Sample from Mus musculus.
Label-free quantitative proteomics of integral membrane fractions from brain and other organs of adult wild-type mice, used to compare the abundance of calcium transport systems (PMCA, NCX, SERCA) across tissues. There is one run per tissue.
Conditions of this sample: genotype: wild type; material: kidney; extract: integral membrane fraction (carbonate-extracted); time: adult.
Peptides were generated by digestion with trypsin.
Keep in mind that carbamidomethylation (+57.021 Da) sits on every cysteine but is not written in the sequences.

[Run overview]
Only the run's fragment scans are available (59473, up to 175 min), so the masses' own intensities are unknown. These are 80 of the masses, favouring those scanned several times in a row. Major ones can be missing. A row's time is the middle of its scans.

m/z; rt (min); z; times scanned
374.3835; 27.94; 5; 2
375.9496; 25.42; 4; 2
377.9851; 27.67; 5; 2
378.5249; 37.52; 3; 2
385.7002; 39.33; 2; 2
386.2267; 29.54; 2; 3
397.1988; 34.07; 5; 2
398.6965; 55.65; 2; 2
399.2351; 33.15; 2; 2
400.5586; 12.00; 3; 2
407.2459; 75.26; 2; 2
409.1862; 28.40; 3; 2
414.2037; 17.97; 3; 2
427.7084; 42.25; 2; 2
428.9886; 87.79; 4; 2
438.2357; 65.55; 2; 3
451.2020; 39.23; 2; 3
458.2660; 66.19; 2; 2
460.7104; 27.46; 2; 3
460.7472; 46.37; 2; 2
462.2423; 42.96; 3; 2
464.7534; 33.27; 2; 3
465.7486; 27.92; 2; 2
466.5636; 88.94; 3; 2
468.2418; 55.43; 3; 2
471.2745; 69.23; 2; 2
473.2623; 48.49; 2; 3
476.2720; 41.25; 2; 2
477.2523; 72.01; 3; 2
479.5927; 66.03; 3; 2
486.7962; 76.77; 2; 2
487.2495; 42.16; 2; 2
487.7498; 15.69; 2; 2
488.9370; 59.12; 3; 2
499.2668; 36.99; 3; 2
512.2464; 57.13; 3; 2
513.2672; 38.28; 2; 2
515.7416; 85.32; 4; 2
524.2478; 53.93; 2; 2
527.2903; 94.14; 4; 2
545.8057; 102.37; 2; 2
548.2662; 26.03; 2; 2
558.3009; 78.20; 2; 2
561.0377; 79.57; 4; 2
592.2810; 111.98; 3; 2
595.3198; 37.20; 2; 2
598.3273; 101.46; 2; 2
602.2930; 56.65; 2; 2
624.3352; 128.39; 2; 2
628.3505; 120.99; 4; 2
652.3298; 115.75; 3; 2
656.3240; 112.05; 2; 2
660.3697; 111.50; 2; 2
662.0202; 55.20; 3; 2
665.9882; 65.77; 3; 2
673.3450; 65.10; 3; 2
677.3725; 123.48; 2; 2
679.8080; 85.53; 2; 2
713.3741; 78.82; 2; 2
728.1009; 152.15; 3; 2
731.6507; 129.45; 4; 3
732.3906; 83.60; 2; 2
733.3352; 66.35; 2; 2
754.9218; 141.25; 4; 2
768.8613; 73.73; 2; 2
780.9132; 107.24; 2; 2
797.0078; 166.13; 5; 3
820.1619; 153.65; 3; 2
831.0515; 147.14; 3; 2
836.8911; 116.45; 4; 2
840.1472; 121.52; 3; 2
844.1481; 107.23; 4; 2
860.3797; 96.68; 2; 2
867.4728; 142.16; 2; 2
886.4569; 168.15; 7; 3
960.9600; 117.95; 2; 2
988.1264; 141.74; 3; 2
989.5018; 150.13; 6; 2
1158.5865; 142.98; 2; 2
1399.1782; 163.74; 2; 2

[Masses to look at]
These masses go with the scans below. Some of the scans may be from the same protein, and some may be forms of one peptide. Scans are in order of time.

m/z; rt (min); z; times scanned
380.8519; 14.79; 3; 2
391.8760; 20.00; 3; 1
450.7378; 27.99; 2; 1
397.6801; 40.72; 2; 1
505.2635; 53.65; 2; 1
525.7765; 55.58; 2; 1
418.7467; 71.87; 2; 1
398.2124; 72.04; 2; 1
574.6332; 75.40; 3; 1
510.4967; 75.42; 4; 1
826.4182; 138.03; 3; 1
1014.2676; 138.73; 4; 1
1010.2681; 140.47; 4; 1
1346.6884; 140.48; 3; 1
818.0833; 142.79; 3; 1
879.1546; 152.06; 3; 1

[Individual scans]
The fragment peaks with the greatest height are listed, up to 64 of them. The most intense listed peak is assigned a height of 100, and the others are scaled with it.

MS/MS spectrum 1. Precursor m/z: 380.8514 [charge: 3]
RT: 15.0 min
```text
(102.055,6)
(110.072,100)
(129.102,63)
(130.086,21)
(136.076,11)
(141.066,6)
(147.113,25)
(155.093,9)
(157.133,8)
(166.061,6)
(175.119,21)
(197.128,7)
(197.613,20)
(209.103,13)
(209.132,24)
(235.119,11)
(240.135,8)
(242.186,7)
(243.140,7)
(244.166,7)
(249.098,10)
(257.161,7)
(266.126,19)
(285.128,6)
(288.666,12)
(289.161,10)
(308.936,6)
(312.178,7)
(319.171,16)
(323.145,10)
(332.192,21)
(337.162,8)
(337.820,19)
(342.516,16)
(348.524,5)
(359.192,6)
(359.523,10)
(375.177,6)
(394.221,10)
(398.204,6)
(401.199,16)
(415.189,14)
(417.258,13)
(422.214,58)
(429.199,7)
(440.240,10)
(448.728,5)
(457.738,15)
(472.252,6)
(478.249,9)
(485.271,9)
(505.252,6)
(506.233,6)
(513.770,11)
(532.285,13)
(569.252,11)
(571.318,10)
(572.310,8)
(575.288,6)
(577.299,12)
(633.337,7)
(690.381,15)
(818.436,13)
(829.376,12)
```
Likeliest peptide: HGPHHPEMAK
Assignment confidence: 90%
Assignments: 147.11 y1, 575.29 y5, 429.20 b4, 129.10 y1-H2O, 130.09 y1-NH3, 375.18 parent-NH3+++, 102.06 Imm-E, 110.07 Imm-H
Probable second peptide in the scan: IAHQLHQHR, 3+, precursor 380.54. Ions: 175.12 y1, 312.18 y2, 440.24 y3, 577.30 y4, 690.38 y5, 818.44 y6

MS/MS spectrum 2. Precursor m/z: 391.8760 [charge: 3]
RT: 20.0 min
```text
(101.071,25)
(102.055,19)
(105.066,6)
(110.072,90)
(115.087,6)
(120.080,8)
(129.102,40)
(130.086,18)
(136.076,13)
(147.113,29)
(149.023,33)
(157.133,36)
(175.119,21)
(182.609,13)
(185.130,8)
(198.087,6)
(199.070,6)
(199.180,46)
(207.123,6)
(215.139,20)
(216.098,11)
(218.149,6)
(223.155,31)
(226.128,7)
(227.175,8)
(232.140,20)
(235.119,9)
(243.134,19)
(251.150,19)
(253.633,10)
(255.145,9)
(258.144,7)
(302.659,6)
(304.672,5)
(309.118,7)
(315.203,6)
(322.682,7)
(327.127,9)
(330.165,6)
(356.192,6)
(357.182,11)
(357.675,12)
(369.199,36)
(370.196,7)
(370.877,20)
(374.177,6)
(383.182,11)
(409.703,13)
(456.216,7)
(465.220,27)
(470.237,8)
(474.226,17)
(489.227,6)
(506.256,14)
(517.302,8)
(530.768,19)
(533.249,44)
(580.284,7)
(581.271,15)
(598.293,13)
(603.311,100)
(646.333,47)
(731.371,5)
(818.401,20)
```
Likeliest peptide: ILESQPHHGR
Assignment confidence: 99%
Assignments: 175.12 y1, 232.14 y2, 369.20 y3, 506.26 y4, 253.63 y4++, 603.31 y5, 731.37 y6, 818.40 y7, 409.70 y7++, 474.23 y8++, 530.77 y9++, 227.18 b2, 489.23 y4-NH3, 357.68 y6-NH3++, 465.22 y8-H2O++, 199.18 a2, 198.09 internal SQ-H2O, 207.12 internal PH-CO, 215.14 internal LE-CO, 216.10 internal SQ, 235.12 internal PH, 243.13 internal LE, 330.17 internal LES, 101.07 Imm-Q, 102.06 Imm-E, 110.07 Imm-H

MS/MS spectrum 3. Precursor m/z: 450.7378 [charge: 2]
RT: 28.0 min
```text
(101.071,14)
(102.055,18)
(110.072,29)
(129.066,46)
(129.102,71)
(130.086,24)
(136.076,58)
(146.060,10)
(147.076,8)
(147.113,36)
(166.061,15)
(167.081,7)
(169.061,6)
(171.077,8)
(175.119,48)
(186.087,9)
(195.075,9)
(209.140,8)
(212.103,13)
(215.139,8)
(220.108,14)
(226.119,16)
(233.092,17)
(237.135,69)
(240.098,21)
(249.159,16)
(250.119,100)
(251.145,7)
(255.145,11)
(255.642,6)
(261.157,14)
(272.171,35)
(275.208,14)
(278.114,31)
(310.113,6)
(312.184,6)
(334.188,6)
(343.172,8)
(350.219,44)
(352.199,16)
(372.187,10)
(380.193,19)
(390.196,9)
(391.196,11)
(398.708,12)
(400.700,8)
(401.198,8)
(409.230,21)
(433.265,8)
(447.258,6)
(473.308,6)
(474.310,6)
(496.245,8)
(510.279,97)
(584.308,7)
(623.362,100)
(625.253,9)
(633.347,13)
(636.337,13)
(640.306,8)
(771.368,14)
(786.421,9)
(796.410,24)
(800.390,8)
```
Likeliest peptide: NYITHPR
Assignment confidence: 99%
Assignments: 175.12 y1, 272.17 y2, 409.23 y3, 510.28 y4, 255.64 y4++, 623.36 y5, 312.18 y5++, 786.42 y6, 278.11 b2, 391.20 b3, 255.15 y2-NH3, 250.12 a2, 215.14 internal IT, 334.19 internal ITH-H2O, 352.20 internal ITH, 110.07 Imm-H, 136.08 Imm-Y

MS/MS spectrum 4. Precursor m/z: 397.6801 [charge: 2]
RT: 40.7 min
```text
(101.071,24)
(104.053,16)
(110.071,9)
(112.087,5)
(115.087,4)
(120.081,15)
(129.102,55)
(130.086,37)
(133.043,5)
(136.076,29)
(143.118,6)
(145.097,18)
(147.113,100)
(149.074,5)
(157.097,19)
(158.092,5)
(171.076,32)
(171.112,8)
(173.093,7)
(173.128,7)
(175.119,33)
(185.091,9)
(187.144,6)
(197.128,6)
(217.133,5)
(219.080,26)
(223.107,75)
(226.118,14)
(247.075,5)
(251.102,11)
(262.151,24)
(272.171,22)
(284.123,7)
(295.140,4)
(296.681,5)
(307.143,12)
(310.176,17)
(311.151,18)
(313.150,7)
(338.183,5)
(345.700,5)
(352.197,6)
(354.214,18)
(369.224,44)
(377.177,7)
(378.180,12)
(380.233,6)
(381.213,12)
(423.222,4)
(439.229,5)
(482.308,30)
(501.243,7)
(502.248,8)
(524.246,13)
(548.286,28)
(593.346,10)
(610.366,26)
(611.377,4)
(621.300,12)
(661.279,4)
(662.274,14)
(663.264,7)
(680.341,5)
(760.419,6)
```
Likeliest peptide: DMGLACK
Assignment confidence: 95%
Assignments: 147.11 y1, 307.14 y2, 378.18 y3, 548.29 y5, 247.08 b2, 129.10 y1-H2O, 130.09 y1-NH3, 219.08 a2, 104.05 Imm-M, 133.04 Imm-C(cam)

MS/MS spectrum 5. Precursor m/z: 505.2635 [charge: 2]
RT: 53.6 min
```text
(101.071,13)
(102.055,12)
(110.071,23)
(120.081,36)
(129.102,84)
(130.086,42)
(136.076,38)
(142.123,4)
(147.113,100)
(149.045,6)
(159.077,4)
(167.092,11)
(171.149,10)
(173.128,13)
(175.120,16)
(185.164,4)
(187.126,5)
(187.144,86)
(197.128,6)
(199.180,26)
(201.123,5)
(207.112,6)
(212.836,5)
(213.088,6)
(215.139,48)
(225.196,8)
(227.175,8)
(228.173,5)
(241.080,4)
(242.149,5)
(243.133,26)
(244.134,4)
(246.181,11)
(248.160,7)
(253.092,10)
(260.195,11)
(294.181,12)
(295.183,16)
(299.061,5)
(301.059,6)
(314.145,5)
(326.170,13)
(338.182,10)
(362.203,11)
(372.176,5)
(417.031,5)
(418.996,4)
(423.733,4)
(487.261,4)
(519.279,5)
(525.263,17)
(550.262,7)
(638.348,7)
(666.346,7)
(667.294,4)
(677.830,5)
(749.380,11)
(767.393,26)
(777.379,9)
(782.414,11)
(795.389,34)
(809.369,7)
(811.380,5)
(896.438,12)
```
Likeliest peptide: LEELYNTK
Assignment confidence: 99%
Assignments: 147.11 y1, 248.16 y2, 362.20 y3, 525.26 y4, 638.35 y5, 767.39 y6, 896.44 y7, 243.13 b2, 372.18 b3, 129.10 y1-H2O, 130.09 y1-NH3, 749.38 y6-H2O, 215.14 a2, 102.06 Imm-E, 136.08 Imm-Y

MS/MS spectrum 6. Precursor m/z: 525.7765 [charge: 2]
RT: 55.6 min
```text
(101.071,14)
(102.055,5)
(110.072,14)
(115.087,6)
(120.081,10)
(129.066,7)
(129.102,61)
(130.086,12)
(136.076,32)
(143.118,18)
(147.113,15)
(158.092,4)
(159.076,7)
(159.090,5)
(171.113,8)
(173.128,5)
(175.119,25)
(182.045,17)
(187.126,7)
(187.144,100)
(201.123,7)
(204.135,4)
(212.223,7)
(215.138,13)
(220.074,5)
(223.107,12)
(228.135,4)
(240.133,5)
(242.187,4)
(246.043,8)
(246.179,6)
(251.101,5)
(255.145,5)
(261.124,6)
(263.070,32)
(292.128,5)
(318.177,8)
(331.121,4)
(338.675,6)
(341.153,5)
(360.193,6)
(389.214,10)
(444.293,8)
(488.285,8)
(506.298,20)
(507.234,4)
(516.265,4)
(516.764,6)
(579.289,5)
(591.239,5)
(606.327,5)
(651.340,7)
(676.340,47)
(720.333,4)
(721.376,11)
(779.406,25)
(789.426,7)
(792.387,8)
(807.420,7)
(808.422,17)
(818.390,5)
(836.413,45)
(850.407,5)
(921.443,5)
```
Likeliest peptide: TLDTNPYVK
Assignment confidence: 99%
Assignments: 147.11 y1, 246.18 y2, 506.30 y4, 721.38 y6, 836.41 y7, 215.14 b2, 129.10 y1-H2O, 130.09 y1-NH3, 488.29 y4-H2O, 818.39 y7-H2O, 187.14 a2, 516.76 parent-H2O++, 360.19 internal PYV, 136.08 Imm-Y

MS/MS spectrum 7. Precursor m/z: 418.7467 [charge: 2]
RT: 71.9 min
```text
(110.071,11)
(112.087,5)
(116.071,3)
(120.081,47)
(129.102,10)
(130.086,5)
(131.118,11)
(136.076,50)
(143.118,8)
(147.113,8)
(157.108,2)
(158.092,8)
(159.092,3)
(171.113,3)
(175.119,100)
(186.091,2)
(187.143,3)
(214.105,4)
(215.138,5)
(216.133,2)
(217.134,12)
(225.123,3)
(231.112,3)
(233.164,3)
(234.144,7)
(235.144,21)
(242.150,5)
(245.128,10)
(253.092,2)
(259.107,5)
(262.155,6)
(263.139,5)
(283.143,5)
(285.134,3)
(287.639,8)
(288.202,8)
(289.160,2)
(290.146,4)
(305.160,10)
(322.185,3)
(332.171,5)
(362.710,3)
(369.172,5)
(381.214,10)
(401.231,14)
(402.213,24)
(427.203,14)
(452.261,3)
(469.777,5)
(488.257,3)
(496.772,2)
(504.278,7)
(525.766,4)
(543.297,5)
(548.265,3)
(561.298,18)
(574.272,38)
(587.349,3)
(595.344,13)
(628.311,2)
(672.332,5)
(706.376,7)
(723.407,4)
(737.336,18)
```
Likeliest peptide: LQTLFSK
Assignment confidence: 98%
Assignments: 147.11 y1, 234.14 y2, 381.21 y3, 595.34 y5, 723.41 y6, 242.15 b2, 129.10 y1-H2O, 130.09 y1-NH3, 216.13 y2-H2O, 706.38 y6-NH3, 225.12 b2-NH3, 120.08 Imm-F

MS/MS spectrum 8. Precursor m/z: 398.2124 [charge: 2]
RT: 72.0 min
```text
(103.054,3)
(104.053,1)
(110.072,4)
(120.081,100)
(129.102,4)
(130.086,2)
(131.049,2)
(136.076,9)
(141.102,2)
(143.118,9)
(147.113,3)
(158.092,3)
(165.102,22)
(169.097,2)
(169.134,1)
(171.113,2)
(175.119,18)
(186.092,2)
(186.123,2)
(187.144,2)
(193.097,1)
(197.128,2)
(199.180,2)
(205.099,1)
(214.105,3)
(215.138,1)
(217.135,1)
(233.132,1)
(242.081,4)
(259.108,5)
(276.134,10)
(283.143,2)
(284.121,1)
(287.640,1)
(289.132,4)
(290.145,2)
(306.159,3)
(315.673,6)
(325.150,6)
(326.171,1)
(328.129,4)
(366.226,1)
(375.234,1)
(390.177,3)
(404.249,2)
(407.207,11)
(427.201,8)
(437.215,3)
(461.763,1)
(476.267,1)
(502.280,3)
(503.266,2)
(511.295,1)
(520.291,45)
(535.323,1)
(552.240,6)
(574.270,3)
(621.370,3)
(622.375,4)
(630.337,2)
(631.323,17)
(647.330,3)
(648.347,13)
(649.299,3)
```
Likeliest peptide: FLAMASR
Assignment confidence: 75%
Alternative assignments: anything else 25%
Assignments: 175.12 y1, 648.35 y6, 158.09 y1-NH3, 630.34 y6-H2O, 631.32 y6-NH3, 315.67 y6-H2O++, 104.05 Imm-M, 120.08 Imm-F

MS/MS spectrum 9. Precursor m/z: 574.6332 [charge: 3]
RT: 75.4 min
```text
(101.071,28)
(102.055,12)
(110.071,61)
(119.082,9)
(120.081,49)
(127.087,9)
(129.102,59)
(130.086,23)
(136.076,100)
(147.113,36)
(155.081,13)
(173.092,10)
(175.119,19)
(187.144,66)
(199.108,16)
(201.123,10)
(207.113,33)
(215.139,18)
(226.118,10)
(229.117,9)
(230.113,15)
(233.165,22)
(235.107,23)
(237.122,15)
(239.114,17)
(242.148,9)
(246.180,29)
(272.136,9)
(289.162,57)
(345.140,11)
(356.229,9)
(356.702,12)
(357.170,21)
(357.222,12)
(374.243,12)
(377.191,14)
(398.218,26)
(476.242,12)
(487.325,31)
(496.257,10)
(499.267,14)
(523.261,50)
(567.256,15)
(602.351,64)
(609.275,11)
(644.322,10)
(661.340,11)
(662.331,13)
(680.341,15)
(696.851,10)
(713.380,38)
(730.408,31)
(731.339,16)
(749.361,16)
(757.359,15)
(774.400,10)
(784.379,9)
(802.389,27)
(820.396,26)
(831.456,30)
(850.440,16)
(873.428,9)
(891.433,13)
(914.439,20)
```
Likeliest peptide: FLHTYSAATQDLQVK
Assignment confidence: 99%
Assignments: 147.11 y1, 246.18 y2, 374.24 y3, 487.33 y4, 602.35 y5, 730.41 y6, 831.46 y7, 398.22 b3, 499.27 b4, 662.33 b5, 749.36 b6, 820.40 b7, 891.43 b8, 129.10 y1-H2O, 130.09 y1-NH3, 356.23 y3-H2O, 713.38 y6-NH3, 356.70 y6-H2O++, 644.32 b5-H2O, 802.39 b7-H2O, 873.43 b8-H2O, 609.28 b11-H2O++, 233.17 a2, 155.08 internal AT-H2O, 173.09 internal AT, 201.12 internal DL-CO, 229.12 internal DL, 230.11 internal TQ, 239.11 internal HT, 242.15 internal LQ, 345.14 internal TQD, 101.07 Imm-Q, 110.07 Imm-H, 120.08 Imm-F, 136.08 Imm-Y

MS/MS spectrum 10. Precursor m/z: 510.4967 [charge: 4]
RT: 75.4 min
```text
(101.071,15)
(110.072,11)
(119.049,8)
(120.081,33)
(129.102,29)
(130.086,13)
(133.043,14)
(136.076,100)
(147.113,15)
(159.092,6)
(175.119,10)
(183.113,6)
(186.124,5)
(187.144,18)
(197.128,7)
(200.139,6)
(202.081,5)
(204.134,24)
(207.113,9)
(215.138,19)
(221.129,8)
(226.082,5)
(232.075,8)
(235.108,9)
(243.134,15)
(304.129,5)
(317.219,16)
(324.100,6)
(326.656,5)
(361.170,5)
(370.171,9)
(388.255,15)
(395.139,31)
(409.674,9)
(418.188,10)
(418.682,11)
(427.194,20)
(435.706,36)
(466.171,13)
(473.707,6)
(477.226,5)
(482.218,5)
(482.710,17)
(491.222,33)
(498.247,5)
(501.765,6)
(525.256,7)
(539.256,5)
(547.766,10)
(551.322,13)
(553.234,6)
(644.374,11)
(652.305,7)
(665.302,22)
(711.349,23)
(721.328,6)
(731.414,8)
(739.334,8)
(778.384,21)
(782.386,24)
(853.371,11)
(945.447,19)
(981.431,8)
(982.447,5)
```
Likeliest peptide: KDHGDVSNQLYACYAIGK
Assignment confidence: 99%
Assignments: 147.11 y1, 204.13 y2, 317.22 y3, 388.26 y4, 551.32 y5, 711.35 y6, 782.39 y7, 945.45 y8, 553.23 b5, 652.31 b6, 326.66 b6++, 739.33 b7, 370.17 b7++, 853.37 b8, 427.19 b8++, 981.43 b9, 491.22 b9++, 547.77 b10++, 129.10 y1-H2O, 130.09 y1-NH3, 186.12 y2-H2O, 721.33 b7-H2O, 361.17 b7-H2O++, 418.19 b8-H2O++, 418.68 b8-NH3++, 482.22 b9-H2O++, 482.71 b9-NH3++, 539.26 b10-NH3++, 202.08 internal SN, 207.11 internal YA-CO, 232.08 internal AC, 235.11 internal YA, 324.10 internal CY, 395.14 internal YAC, 101.07 Imm-Q, 110.07 Imm-H, 133.04 Imm-C(cam), 136.08 Imm-Y

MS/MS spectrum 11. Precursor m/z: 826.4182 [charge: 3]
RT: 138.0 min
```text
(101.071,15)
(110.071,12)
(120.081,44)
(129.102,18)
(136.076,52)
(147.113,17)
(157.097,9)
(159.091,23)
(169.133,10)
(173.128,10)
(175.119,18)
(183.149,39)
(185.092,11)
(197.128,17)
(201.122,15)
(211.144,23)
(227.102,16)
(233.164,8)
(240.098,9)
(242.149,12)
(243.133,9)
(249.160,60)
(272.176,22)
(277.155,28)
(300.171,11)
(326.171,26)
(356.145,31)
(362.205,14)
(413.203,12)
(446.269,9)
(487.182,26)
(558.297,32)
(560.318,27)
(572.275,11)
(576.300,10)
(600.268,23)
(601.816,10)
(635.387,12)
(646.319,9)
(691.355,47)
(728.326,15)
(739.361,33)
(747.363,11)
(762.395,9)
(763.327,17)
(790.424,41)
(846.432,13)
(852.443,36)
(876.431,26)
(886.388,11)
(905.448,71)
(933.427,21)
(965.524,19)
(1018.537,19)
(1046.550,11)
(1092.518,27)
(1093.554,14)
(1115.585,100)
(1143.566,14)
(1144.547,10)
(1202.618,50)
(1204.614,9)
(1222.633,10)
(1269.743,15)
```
Likeliest peptide: IYPEEMIQTGISPIDVMNSIAR
Assignment confidence: 99%
Assignments: 175.12 y1, 446.27 y4, 560.32 y5, 691.36 y6, 790.42 y7, 905.45 y8, 1018.54 y9, 1115.59 y10, 558.30 y10++, 1202.62 y11, 601.82 y11++, 277.16 b2, 763.33 b6, 1144.55 b10-H2O, 249.16 a2, 157.10 internal SP-CO, 173.13 internal IS-CO, 183.15 internal PI-CO, 185.09 internal SP, 201.12 internal IS, 211.14 internal PI, 227.10 internal PE, 242.15 internal IQ, 326.17 internal PID, 356.15 internal PEE, 413.20 internal SPID, 487.18 internal PEEM, 600.27 internal PEEMI, 728.33 internal PEEMIQ, 101.07 Imm-Q, 136.08 Imm-Y
Probable second peptide in the scan: QAADM[+15.9949]ILLDDNFASIVTGVEEGR, 3+, precursor 827.40. Ions: 646.32 y6, 747.36 y7, 846.43 y8, 1046.55 y10

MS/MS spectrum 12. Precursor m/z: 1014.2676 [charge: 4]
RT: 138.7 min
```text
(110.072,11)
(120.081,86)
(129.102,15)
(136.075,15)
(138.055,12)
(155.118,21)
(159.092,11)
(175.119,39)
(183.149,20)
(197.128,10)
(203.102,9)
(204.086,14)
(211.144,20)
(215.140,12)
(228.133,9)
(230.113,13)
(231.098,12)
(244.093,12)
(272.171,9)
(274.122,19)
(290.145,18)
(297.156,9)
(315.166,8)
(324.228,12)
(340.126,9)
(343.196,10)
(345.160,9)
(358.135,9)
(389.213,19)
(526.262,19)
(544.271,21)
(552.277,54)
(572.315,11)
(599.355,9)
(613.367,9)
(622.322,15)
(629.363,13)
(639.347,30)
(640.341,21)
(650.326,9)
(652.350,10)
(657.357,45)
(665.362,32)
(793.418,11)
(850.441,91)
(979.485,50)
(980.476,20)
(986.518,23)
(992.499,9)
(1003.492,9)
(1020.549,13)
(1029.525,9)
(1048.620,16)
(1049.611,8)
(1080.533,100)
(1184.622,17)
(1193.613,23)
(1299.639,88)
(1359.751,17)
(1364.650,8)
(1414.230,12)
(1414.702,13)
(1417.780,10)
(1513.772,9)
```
Likeliest peptide: GGSITQIPILTM[+15.9949]PNDDITHPIPDLTGFITEGQIYVDR
Assignment confidence: 90%
Assignments: 175.12 y1, 290.15 y2, 389.21 y3, 552.28 y4, 665.36 y5, 793.42 y6, 850.44 y7, 979.49 y8, 1080.53 y9, 1193.61 y10, 315.17 b4, 544.27 b6, 657.36 b7, 1184.62 y21-NH3++, 1299.64 y23-NH3++, 297.16 b4-H2O, 526.26 b6-H2O, 639.35 b7-H2O, 629.36 a7, 183.15 internal IP-CO, 197.13 internal IT-H2O, 203.10 internal TE-CO, 211.14 internal IP, 215.14 internal IT, 230.11 internal TQ, 231.10 internal TE, 324.23 internal IPI, 343.20 internal ITQ, 110.07 Imm-H, 120.08 Imm-F, 136.08 Imm-Y

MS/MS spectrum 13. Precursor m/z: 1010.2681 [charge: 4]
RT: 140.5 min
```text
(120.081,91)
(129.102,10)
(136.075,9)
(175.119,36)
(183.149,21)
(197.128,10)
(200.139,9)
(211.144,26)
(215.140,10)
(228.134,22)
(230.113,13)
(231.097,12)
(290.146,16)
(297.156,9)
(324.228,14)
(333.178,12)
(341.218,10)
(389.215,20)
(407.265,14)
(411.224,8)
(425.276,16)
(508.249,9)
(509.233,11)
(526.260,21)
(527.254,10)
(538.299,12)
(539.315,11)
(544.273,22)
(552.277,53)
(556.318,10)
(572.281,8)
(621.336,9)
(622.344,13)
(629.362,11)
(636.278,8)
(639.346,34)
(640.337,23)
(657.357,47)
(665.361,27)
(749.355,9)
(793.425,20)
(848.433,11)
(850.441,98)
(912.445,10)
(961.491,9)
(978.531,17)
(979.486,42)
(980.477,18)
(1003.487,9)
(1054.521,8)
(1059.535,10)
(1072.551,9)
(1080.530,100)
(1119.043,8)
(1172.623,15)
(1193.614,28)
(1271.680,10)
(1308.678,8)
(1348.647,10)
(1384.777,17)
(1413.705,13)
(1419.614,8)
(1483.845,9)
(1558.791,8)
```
Compared with scan 12, the neutral mass is about 16.00 Da lighter. The peaks in common include scan 12's y3, y4, y5, y6, y7, y8, y9 and y10.
Likeliest peptide: GGSITQIPILTMPNDDITHPIPDLTGFITEGQIYVDR
Assignment confidence: 90%
Assignments: 175.12 y1, 290.15 y2, 389.22 y3, 552.28 y4, 665.36 y5, 793.43 y6, 850.44 y7, 979.49 y8, 1080.53 y9, 1193.61 y10, 1413.71 y25++, 1308.68 y35+++, 544.27 b6, 657.36 b7, 297.16 b4-H2O, 526.26 b6-H2O, 639.35 b7-H2O, 629.36 a7, 183.15 internal IP-CO, 197.13 internal IT-H2O, 211.14 internal IP, 215.14 internal IT, 230.11 internal TQ, 231.10 internal TE, 324.23 internal IPI, 425.28 internal PILT, 556.32 internal PILTM, 120.08 Imm-F, 136.08 Imm-Y
Probable second peptide in the scan: GM[+15.9949]GGAFVLVLYDEIKKYT, 2+, precursor 1010.53. Ions: 411.22 y3, 539.32 y4, 636.28 b7, 848.43 b9, 1059.54 y8, 1172.62 y9, 1271.68 y10, 1384.78 y11, 1483.85 y12

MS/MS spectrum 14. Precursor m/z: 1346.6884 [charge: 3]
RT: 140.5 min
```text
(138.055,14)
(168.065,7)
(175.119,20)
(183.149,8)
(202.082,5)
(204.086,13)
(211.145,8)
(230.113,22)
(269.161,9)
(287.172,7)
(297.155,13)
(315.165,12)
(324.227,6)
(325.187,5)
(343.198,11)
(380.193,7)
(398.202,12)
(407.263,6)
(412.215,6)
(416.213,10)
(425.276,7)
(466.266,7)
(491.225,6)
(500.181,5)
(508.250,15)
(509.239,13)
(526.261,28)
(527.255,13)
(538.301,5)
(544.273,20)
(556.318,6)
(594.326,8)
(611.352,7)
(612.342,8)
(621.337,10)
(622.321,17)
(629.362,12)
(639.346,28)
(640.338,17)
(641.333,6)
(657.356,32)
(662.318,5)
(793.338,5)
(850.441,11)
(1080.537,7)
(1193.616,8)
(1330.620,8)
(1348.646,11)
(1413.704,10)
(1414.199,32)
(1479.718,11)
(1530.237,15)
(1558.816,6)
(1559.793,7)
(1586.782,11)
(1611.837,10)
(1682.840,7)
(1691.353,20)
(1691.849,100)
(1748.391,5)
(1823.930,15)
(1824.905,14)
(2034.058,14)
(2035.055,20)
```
Same neutral mass as scan 13, at another charge and at about the same time. The peaks in common include that scan's b6, b7, y1, y7, y9, y10 and y25++.
Likeliest peptide: GGSITQIPILTMPNDDITHPIPDLTGFITEGQIYVDR
Assignment confidence: 90%
Assignments: 175.12 y1, 850.44 y7, 1080.54 y9, 1193.62 y10, 1611.84 y14, 1823.93 y16, 2034.06 y18, 1413.70 y25++, 1691.35 y30++, 202.08 b3, 315.17 b4, 416.21 b5, 544.27 b6, 657.36 b7, 1682.84 y30-NH3++, 297.16 b4-H2O, 398.20 b5-H2O, 526.26 b6-H2O, 639.35 b7-H2O, 287.17 a4, 629.36 a7, 183.15 internal IP-CO, 211.15 internal IP, 230.11 internal TQ, 324.23 internal IPI, 325.19 internal ITQ-H2O, 343.20 internal ITQ, 425.28 internal PILT, 556.32 internal PILTM, 1414.20 y25++ isotope, 2035.06 y18 isotope

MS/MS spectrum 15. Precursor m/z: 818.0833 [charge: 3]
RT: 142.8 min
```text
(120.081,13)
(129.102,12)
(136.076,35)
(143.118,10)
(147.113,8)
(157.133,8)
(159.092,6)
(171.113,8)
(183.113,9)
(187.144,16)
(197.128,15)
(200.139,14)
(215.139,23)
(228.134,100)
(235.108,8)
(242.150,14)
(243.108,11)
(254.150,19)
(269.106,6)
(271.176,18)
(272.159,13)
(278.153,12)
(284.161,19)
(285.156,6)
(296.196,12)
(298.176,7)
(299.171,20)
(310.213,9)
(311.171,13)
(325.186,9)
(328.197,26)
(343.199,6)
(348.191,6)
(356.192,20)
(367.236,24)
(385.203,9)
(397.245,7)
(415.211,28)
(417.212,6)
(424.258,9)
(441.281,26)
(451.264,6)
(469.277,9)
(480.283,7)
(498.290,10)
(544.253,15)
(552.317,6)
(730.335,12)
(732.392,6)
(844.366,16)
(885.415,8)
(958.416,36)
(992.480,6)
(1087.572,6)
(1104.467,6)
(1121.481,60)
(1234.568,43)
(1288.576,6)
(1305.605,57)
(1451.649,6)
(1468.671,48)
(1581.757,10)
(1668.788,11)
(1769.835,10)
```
Likeliest peptide: GGLAGLTLTSLYALYNNWEHMK
Assignment confidence: 99%
Assignments: 147.11 y1, 278.15 y2, 415.21 y3, 544.25 y4, 730.34 y5, 958.42 y7, 1121.48 y8, 1234.57 y9, 1305.61 y10, 1468.67 y11, 1581.76 y12, 1668.79 y13, 1769.84 y14, 885.42 y14++, 992.48 y16++, 228.13 b3, 299.17 b4, 356.19 b5, 469.28 b6, 129.10 y1-H2O, 1104.47 y8-NH3, 1288.58 y10-NH3, 1451.65 y11-NH3, 451.26 b6-H2O, 552.32 b7-H2O, 200.14 a3, 271.18 a4, 328.20 a5, 441.28 a6, 143.12 internal GL-CO, 171.11 internal GL, 187.14 internal LT-CO, 197.13 internal LT-H2O, 215.14 internal LT, 235.11 internal YA, 242.15 internal GLA, 254.15 internal GLT-H2O, 269.11 internal HM, 272.16 internal GLT, 343.20 internal AGLT, 348.19 internal LYA, 136.08 Imm-Y, 159.09 Imm-W

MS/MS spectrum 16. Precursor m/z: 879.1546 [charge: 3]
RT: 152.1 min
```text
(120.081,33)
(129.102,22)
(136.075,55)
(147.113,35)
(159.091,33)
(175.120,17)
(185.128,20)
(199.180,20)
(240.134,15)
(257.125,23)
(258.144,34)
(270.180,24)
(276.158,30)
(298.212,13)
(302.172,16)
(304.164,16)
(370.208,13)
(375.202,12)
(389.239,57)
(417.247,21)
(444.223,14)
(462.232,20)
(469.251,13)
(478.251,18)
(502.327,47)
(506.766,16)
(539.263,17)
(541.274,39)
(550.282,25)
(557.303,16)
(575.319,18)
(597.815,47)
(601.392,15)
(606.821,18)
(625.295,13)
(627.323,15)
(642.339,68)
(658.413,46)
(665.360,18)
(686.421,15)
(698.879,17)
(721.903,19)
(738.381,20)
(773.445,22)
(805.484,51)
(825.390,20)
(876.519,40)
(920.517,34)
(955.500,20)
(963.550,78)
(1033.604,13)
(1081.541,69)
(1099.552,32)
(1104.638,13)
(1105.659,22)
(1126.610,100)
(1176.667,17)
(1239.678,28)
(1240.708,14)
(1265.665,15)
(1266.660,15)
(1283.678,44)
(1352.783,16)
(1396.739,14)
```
Likeliest peptide: QGALWANTLGSLALLYSAFGVIIEK
Assignment confidence: 99%
Assignments: 147.11 y1, 276.16 y2, 389.24 y3, 502.33 y4, 601.39 y5, 658.41 y6, 805.48 y7, 876.52 y8, 963.55 y9, 1126.61 y10, 1352.78 y12, 257.13 b3, 370.21 b4, 627.32 b6, 955.50 b9, 1099.55 b11, 1283.68 b13, 129.10 y1-H2O, 258.14 y2-H2O, 539.26 b5-NH3, 825.39 b8-NH3, 1081.54 b11-H2O, 1265.67 b13-H2O, 1266.66 b13-NH3, 185.13 internal AL, 270.18 internal GVI, 298.21 internal LAL, 304.16 internal FGV, 375.20 internal AFGV, 417.25 internal FGVI, 120.08 Imm-F, 136.08 Imm-Y, 159.09 Imm-W

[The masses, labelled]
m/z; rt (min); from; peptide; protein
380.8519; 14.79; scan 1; HGPHHPEMAK; Pigo
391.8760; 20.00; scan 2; ILESQPHHGR; Pigo
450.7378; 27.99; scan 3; NYITHPR; Atp6v1b1
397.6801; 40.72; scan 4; DMGLACK; Coa7
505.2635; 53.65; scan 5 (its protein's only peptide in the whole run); LEELYNTK; Trpm7 (or a close relative) (rests on one peptide)
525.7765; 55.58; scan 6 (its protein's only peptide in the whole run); TLDTNPYVK; Atp23 (rests on one peptide)
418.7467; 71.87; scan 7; LQTLFSK; Pigo
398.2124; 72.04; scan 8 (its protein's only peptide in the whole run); FLAMASR (uncertain); Rtl1, if the peptide is right (rests on one peptide)
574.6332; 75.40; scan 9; FLHTYSAATQDLQVK; Pigo
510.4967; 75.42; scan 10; KDHGDVSNQLYACYAIGK; Atp6v1b1
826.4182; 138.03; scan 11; IYPEEMIQTGISPIDVMNSIAR; Atp6v1b1
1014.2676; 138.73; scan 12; GGSITQIPILTM[+15.9949]PNDDITHPIPDLTGFITEGQIYVDR; Atp6v1b1
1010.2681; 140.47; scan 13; GGSITQIPILTMPNDDITHPIPDLTGFITEGQIYVDR; Atp6v1b1
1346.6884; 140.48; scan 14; GGSITQIPILTMPNDDITHPIPDLTGFITEGQIYVDR; Atp6v1b1
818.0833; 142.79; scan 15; GGLAGLTLTSLYALYNNWEHMK; a variant or close relative of Timm23
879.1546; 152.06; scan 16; QGALWANTLGSLALLYSAFGVIIEK; Timm23

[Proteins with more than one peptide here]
- Scans 1, 2, 7 and 9: 4 peptides of GPI ethanolamine phosphate transferase 3, catalytic subunit (Pigo, Q9JJI6). These scans cover residues 110-119, 241-250, 378-392 and 397-403 of its 1093 residues.
- Scans 3, 10, 11, 12, 13 and 14: 4 peptides of V-type proton ATPase subunit B, kidney isoform (Atp6v1b1, Q91YH6). These scans cover residues 32-38, 158-179, 339-375 and 407-424 of its 513 residues.
- Scans 15 and 16: 2 peptides of Mitochondrial import inner membrane translocase subunit Tim23 (Timm23, Q9WTQ8) or of its close relatives.